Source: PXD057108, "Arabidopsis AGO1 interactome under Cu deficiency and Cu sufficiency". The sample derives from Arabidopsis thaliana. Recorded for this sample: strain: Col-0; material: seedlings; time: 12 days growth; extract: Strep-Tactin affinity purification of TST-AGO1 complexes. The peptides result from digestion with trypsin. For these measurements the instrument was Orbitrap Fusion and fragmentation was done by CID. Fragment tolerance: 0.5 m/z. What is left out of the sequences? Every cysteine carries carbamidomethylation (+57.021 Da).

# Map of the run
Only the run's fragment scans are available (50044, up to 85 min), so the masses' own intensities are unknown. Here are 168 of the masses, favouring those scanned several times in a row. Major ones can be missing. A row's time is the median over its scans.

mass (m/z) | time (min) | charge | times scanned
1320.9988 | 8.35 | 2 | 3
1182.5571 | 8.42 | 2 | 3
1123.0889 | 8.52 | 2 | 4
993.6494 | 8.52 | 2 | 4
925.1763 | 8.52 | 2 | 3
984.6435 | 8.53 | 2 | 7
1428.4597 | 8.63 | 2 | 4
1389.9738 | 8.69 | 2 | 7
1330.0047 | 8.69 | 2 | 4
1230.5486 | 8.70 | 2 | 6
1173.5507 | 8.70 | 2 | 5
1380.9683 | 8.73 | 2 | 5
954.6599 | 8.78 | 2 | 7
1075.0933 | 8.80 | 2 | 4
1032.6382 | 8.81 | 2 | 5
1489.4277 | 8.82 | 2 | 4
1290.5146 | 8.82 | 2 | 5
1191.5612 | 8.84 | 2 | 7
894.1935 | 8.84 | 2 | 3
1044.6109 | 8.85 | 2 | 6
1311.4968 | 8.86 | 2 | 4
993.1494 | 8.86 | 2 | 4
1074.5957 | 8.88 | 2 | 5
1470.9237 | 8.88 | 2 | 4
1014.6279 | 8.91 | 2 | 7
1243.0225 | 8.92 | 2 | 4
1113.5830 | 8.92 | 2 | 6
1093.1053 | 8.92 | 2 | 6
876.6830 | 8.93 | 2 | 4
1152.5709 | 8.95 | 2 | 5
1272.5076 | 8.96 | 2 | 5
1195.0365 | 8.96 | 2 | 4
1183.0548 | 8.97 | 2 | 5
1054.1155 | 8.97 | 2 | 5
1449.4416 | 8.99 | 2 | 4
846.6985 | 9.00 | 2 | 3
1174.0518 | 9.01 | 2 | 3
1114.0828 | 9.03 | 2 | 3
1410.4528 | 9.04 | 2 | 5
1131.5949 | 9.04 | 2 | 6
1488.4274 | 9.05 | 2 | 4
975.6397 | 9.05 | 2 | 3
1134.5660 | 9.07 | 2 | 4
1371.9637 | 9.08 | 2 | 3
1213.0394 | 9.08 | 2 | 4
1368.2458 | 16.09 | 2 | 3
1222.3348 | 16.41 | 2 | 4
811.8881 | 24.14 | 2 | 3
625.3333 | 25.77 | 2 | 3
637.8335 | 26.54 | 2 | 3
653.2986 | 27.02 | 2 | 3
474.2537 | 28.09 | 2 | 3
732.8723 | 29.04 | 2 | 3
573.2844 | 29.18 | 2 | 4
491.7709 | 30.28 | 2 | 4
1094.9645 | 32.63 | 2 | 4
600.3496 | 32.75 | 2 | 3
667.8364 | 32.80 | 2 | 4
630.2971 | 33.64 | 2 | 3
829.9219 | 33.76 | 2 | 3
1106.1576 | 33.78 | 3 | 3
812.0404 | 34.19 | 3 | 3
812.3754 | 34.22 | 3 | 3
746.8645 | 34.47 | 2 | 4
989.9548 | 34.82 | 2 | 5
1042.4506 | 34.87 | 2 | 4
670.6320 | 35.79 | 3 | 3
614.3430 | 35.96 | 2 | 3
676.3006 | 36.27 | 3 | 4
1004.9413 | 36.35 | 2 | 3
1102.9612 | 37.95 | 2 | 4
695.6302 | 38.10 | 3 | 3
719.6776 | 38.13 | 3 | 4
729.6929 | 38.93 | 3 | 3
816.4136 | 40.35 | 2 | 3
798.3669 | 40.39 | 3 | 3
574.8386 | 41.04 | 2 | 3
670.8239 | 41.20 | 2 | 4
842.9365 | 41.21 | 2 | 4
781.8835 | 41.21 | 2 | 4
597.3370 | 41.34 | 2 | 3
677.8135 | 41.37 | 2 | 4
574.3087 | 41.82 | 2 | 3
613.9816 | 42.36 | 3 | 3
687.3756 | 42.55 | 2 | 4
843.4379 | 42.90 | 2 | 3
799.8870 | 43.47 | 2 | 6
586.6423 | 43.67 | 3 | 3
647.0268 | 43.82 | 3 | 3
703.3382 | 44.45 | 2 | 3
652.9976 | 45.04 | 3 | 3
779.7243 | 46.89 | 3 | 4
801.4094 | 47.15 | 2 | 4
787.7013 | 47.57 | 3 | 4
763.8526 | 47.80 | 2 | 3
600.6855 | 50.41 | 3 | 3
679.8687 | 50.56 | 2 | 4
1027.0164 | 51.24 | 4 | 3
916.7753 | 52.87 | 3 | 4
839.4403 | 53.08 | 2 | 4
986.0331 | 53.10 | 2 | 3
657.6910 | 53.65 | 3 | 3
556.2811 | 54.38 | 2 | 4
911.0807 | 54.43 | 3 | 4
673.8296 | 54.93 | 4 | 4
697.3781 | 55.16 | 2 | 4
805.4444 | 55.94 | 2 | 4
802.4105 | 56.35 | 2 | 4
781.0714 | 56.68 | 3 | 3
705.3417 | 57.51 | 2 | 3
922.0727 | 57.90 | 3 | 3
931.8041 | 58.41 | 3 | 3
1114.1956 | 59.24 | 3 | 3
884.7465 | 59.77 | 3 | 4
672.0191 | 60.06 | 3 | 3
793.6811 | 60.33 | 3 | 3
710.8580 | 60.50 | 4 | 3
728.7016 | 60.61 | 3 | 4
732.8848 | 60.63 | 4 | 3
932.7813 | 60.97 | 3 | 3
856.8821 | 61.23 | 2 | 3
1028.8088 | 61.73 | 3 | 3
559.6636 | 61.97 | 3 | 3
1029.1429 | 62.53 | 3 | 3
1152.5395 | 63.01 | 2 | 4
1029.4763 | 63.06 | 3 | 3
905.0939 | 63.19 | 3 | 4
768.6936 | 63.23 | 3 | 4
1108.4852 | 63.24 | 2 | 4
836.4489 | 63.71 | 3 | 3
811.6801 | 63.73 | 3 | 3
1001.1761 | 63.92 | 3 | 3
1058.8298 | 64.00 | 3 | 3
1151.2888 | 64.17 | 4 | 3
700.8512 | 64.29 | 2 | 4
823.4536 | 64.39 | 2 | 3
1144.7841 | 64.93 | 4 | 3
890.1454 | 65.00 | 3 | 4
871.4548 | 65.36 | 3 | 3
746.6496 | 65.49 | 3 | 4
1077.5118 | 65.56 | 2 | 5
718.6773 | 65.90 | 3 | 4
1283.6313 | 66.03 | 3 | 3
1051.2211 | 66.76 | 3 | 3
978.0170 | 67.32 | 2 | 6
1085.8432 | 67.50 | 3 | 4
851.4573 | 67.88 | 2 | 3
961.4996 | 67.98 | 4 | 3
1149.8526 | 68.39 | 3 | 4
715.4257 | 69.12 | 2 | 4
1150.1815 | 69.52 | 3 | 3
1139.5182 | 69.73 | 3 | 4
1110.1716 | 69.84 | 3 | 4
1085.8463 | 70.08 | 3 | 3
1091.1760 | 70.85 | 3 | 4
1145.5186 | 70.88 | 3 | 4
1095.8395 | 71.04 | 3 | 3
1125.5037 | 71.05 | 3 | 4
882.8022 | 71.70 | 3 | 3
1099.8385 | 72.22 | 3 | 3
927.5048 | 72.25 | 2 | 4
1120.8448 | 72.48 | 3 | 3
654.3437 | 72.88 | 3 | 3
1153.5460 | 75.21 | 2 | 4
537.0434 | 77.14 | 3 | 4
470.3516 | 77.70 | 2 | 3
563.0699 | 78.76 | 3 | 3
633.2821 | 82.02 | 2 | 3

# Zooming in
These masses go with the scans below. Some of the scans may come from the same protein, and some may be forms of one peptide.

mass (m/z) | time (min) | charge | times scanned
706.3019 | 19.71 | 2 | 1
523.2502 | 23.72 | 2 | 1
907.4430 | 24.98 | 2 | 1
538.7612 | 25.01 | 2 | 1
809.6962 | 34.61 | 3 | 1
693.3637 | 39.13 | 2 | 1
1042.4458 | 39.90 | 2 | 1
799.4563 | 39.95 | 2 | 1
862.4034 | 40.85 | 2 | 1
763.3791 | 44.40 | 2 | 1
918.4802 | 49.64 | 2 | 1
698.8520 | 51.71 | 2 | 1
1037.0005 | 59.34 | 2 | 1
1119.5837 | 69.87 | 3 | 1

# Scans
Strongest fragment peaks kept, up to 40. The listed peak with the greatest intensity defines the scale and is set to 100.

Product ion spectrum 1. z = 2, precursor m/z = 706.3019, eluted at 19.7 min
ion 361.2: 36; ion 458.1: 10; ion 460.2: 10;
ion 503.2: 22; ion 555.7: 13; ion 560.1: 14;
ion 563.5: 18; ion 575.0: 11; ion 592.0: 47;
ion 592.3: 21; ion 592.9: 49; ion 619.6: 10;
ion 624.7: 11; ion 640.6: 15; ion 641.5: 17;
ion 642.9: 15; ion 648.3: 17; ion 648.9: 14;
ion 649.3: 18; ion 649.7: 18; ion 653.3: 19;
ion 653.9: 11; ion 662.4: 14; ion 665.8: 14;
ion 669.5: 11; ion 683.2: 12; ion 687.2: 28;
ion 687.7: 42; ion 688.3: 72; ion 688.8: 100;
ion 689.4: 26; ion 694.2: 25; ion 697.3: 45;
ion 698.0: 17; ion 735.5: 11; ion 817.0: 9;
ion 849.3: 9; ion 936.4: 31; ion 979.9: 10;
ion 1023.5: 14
Candidates, best first:
  GDESSSNSSTVGER, very strong
Source protein: Cell division control protein 48 homolog B (CDC48B, Q9ZPR1)
Marked peaks:
361.2 y3
460.2 y4
648.3 y6
735.5 y7
849.3 y8
936.4 y9
1023.5 y10
555.7 y11++
458.1 b5-H2O
649.3 a7
697.3 prec-H2O++

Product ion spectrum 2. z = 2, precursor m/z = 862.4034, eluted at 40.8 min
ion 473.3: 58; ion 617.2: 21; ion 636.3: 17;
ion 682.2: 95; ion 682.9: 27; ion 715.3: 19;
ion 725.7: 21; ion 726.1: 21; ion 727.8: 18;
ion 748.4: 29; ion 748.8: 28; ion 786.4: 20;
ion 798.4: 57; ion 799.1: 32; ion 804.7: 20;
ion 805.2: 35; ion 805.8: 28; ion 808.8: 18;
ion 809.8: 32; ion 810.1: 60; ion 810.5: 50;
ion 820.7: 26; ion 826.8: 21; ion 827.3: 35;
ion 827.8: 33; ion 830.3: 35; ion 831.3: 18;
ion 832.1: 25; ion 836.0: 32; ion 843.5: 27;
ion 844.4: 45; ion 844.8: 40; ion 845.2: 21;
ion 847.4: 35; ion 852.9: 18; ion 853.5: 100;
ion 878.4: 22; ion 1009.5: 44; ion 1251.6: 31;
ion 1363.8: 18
Candidates, best first:
  SGESPSGLMNQYPTQK, strong
Source protein: Autophagy-related protein 13a (ATG13A, Q9SCK0)
Marked peaks:
473.3 y4
636.3 y5
878.4 y7
1009.5 y8
1363.8 y12
726.1 y13++
715.3 b8
1251.6 b12
853.5 prec-H2O++

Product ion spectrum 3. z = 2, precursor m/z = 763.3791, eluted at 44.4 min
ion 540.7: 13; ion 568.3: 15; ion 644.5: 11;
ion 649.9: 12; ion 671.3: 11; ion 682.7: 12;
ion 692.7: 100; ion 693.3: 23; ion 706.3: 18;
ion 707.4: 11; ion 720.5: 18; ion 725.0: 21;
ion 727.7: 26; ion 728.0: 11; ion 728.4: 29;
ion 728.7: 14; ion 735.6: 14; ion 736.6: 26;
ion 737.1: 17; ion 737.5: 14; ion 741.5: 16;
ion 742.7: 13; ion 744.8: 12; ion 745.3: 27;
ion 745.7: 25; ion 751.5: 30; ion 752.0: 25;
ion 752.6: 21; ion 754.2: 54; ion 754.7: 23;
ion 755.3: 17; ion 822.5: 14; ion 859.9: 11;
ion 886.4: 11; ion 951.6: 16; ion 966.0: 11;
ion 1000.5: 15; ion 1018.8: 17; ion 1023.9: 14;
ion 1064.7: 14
Candidates, best first:
  STSDALEELRNYK, strong
Source protein: Autophagy-related protein 13a (ATG13A, Q9SCK0)
Marked peaks:
693.3 y5
822.5 y6
951.6 y7
1064.7 y8
754.2 prec-H2O++

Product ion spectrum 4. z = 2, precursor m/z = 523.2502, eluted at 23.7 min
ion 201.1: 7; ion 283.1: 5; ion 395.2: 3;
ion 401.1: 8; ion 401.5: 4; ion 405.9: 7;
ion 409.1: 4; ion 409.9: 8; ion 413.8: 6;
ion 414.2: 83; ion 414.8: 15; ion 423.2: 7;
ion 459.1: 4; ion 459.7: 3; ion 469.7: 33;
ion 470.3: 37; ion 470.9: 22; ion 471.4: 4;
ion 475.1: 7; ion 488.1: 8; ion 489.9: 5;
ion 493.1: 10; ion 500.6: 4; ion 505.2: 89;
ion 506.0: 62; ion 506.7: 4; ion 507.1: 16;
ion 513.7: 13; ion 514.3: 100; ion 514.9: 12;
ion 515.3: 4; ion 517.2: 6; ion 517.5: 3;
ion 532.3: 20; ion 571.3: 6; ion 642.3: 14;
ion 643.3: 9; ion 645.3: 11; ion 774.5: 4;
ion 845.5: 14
Candidates, best first:
  AEAEIGGNER, strong
Source protein: Cell division control protein 48 homolog B (CDC48B, Q9ZPR1)
Marked peaks:
532.3 y5
645.3 y6
774.5 y7
845.5 y8
423.2 y8++
201.1 b2
571.3 b6
414.2 y8-H2O++

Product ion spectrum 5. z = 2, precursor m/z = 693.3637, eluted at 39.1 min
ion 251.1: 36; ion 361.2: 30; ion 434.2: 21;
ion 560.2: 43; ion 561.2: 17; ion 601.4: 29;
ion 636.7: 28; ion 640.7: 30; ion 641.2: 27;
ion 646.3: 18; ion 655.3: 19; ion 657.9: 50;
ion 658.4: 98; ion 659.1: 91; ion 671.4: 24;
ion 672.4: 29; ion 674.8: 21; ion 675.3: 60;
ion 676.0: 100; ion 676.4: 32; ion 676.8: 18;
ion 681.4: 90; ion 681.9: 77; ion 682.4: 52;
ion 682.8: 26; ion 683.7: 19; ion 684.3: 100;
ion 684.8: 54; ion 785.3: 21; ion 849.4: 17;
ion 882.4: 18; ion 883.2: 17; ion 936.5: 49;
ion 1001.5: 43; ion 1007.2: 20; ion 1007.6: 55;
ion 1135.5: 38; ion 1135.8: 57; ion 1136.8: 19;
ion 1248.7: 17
Candidates, best first:
  HLQASTFPSIER, very strong
Source protein: Nuclear pore complex protein NUP54 (NUP54, Q8GYF7)
Marked peaks:
601.4 y5
849.4 y7
936.5 y8
1007.6 y9
1135.8 y10
1248.7 y11
251.1 b2
785.3 b7
882.4 b8
361.2 b3-H2O
684.3 prec-H2O++
1136.8 y10 isotope

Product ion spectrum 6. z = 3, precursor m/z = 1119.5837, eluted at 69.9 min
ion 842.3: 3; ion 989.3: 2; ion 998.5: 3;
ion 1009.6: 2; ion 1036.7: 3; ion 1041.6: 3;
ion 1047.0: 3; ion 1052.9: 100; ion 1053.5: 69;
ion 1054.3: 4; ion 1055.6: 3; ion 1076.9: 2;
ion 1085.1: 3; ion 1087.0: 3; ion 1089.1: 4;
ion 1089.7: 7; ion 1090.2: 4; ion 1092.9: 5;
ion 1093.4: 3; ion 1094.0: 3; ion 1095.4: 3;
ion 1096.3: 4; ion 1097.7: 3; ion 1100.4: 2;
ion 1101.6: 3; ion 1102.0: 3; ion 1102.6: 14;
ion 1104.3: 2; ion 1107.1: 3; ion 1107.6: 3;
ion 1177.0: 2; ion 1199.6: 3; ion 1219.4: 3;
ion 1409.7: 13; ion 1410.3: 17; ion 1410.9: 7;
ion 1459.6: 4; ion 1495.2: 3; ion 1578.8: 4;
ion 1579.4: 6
Candidates, best first:
  TVPAAVPAIVFLSGGQSEEEATRNLNAMN[+0.9840]QLK, very weak
  TVPAAVPAIVFLSGGQSEEEATRNLN[+0.9840]AMNQLK, very weak
  TVPAAVPAIVFLSGGQSEEEATRN[+0.9840]LNAMNQLK, very weak
  TVPAAVPAIVFLSGGQSEEEATRNLNAMNQ[+0.9840]LK, very weak
Too few site-determining ions to place the modification firmly.
Source protein: Fructose-bisphosphate aldolase 8, cytosolic (FBA8, Q9LF98) (or a close relative), if the peptide is right
Marked peaks, assuming the first:
1089.7 y20++
1409.7 y26++
1052.9 y30+++

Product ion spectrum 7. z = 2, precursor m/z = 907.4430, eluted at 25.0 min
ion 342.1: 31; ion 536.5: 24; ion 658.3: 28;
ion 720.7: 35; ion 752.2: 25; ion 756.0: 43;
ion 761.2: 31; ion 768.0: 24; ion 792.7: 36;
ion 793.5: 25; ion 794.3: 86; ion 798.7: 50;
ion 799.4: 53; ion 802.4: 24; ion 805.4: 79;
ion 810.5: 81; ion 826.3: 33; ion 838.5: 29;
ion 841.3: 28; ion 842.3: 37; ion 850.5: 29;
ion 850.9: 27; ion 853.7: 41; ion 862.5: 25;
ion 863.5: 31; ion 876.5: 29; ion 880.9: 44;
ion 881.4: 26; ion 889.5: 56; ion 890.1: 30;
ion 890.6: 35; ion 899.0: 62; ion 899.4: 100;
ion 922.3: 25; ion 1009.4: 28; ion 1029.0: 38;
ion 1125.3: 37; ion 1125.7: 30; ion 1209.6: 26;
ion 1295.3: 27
Candidates, best first:
  CKANSEATLGTYKGDAK, weak
Source protein: Fructose-bisphosphate aldolase 8, cytosolic (FBA8, Q9LF98), if the peptide is right
Marked peaks:
761.2 b7
862.5 b8
342.1 b3-H2O

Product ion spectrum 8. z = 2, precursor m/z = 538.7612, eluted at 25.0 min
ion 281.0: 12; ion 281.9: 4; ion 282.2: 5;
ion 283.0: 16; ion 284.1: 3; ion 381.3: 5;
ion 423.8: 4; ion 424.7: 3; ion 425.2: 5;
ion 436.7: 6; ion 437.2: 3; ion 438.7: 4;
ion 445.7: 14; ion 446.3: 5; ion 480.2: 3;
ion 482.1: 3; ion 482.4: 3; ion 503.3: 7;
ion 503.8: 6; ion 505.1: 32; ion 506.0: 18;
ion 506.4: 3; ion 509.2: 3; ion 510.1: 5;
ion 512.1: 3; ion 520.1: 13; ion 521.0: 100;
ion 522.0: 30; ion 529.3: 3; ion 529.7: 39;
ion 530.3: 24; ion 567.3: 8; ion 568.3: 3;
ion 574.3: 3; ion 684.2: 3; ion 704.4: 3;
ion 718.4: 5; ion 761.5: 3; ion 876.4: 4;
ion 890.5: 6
Candidates, best first:
  SVEGHSFTGR, very strong
Source protein: Autophagy-related protein 13a (ATG13A, Q9SCK0)
Marked peaks:
480.2 y4
567.3 y5
704.4 y6
761.5 y7
890.5 y8
445.7 y8++
510.1 b5
529.7 prec-H2O++
568.3 y5 isotope

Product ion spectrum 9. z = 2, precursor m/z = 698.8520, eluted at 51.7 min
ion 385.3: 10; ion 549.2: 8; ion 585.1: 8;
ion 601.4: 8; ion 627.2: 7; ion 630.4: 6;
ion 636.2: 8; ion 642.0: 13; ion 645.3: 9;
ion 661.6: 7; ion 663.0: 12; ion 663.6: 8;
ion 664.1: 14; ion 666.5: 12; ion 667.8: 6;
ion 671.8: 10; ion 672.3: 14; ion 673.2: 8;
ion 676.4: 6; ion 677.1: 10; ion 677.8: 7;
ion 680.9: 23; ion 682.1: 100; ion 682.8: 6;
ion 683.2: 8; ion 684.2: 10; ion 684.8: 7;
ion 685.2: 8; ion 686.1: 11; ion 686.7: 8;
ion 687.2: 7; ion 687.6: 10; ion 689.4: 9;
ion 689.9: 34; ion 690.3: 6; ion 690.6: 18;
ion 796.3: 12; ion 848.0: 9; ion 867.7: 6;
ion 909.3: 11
Candidates, best first:
  SSSILLDSDFNAK, strong
Source protein: Probable receptor-like protein kinase At1g80640 (At1g80640, Q0V7T5)
Marked peaks:
796.3 y7
909.3 y8
601.4 b6
689.9 prec-H2O++

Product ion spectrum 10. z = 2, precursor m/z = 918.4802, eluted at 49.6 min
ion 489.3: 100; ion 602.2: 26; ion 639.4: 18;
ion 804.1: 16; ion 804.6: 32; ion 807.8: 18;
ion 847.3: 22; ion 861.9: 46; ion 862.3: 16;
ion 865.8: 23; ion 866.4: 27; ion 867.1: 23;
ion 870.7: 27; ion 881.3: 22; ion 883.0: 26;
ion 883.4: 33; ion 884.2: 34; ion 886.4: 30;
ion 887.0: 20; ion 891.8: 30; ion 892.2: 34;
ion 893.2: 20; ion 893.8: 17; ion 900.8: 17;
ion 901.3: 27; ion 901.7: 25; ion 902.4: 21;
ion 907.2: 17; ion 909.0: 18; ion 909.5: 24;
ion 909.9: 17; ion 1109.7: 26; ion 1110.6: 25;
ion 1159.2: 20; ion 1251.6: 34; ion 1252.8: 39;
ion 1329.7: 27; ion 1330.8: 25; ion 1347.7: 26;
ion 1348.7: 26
Candidates, best first:
  AQANSIAAGSSLYLPGSTK, strong
Source protein: Nuclear pore complex protein NUP54 (NUP54, Q8GYF7)
Marked peaks:
489.3 y5
602.2 y6
1109.7 y11
1251.6 y13
883.4 y18++
1347.7 b14
639.4 b7-NH3
1329.7 b14-H2O
909.5 prec-H2O++
1330.8 b14-H2O isotope
1348.7 b14 isotope

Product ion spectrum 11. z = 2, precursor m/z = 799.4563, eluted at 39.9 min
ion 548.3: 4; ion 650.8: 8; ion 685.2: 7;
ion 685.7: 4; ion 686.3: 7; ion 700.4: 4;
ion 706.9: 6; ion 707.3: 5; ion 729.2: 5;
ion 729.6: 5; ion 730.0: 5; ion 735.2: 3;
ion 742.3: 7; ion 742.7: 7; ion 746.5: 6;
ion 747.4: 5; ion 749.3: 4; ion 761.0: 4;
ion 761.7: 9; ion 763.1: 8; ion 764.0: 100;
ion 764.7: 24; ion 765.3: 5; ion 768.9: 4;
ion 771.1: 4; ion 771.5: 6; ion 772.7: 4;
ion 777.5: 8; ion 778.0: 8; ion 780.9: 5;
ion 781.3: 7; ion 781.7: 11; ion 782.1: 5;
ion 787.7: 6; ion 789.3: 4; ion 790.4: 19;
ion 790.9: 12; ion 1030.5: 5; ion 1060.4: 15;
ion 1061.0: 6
Candidates, best first:
  TPVGGGVSSLNVNLRK, strong
Source protein: Isocitrate dehydrogenase [NAD] regulatory subunit 2, mitochondrial (IDH2, P93032)
Marked peaks:
1030.5 y9
650.8 y13++
742.3 b9
790.4 prec-H2O++

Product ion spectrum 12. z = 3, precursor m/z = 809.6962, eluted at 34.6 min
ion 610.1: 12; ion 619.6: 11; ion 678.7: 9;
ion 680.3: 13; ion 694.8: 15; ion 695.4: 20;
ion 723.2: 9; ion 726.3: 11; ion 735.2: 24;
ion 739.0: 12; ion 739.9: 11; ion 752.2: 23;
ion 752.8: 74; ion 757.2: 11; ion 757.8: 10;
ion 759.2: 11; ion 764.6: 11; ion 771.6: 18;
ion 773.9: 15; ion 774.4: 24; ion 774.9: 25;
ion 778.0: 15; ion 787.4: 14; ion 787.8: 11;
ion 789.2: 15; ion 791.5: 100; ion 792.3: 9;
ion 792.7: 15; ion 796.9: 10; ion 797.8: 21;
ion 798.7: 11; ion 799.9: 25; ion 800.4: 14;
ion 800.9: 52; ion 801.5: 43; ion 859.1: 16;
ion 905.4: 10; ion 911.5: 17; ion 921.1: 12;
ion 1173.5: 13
Candidates, best first:
  GSAKEHEESNNADFVTDYTNAK, strong
Source protein: YTH domain-containing family protein (At3g13060, A0A384LL64)
Marked peaks:
911.5 y8
1173.5 y10
610.1 b6
859.1 b16++

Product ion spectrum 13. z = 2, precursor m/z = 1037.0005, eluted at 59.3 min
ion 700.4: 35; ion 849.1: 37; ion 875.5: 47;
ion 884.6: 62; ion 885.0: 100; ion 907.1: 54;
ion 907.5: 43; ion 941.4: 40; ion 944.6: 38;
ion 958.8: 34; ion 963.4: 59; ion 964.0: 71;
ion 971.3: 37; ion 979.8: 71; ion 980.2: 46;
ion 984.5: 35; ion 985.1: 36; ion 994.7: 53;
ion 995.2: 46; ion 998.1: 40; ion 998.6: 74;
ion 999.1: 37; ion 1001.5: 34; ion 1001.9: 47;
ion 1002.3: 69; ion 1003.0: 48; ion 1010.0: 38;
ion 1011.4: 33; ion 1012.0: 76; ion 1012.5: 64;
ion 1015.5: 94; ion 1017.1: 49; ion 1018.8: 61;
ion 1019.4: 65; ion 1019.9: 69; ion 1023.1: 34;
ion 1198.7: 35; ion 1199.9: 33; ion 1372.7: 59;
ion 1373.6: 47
Candidates, best first:
  FYNAEIHSAAFCLPSFAK, weak
  VDRPADETMVEEPTEIIGA at M+1, very weak
More than one sequence is compatible with the scan.
Source protein: Spermidine synthase 1 (SPDSYN1, Q9ZUB3), if the peptide is right
Marked peaks, assuming the first:
1198.7 y11
963.4 y17++
875.5 b7

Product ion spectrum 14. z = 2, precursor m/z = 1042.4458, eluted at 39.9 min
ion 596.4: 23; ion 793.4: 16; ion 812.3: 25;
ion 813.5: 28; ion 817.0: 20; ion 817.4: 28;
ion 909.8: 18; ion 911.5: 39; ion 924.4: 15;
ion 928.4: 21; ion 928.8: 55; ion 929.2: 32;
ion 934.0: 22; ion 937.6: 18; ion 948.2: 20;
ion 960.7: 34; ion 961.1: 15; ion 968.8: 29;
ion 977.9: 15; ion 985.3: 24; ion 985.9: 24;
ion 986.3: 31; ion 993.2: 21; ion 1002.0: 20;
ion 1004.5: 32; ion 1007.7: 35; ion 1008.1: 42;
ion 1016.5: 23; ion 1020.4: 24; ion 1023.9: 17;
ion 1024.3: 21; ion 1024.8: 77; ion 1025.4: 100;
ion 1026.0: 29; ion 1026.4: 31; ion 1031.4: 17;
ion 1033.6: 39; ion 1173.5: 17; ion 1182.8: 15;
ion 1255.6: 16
Candidates, best first:
  EHEESNNADFVTDYTNAK, strong
Source protein: YTH domain-containing family protein (At3g13060, A0A384LL64)
Marked peaks:
596.4 y5
977.9 y17++
1255.6 b11-NH3
812.3 y7 or a7
911.5 y8 or b8
1173.5 b10 or y10
1033.6 prec-H2O++

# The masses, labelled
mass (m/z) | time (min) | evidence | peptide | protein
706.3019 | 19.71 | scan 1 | GDESSSNSSTVGER | CDC48B
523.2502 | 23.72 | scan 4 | AEAEIGGNER | CDC48B
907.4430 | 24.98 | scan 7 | CKANSEATLGTYKGDAK (uncertain) | FBA8, if the peptide is right
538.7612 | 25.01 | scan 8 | SVEGHSFTGR | ATG13A
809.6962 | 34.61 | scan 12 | GSAKEHEESNNADFVTDYTNAK | YTH domain-containing family protein (A0A384LL64)
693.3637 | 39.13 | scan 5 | HLQASTFPSIER | NUP54
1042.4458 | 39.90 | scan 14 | EHEESNNADFVTDYTNAK | YTH domain-containing family protein (A0A384LL64)
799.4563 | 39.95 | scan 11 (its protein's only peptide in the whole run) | TPVGGGVSSLNVNLRK | IDH2 (rests on one peptide)
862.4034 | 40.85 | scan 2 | SGESPSGLMNQYPTQK | ATG13A
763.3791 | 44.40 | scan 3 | STSDALEELRNYK | ATG13A
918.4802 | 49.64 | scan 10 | AQANSIAAGSSLYLPGSTK | NUP54
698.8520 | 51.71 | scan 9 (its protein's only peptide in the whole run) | SSSILLDSDFNAK | At1g80640 (rests on one peptide)
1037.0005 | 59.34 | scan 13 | FYNAEIHSAAFCLPSFAK (uncertain) | SPDSYN1, if the peptide is right
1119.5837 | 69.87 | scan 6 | TVPAAVPAIVFLSGGQSEEEATRNLNAMN[+0.9840]QLK (only a guess) | FBA8 (or a close relative), if the peptide is right

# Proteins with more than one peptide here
- Scans 1 and 4: 2 peptides of Cell division control protein 48 homolog B (CDC48B, Q9ZPR1). These scans cover residues 20-29 and 396-409 of its 603 residues.
- Scans 2, 3 and 8: 3 peptides of Autophagy-related protein 13a (ATG13A, Q9SCK0). These scans cover residues 263-272, 422-437 and 571-583 of its 603 residues.
- Scans 5 and 10: 2 peptides of Nuclear pore complex protein NUP54 (NUP54, Q8GYF7). These scans cover residues 231-242 and 311-329 of its 377 residues.
- Scans 12 and 14: 2 peptides of YTH domain-containing family protein (At3g13060, A0A384LL64). These scans cover residues 378-399 of its 634 residues.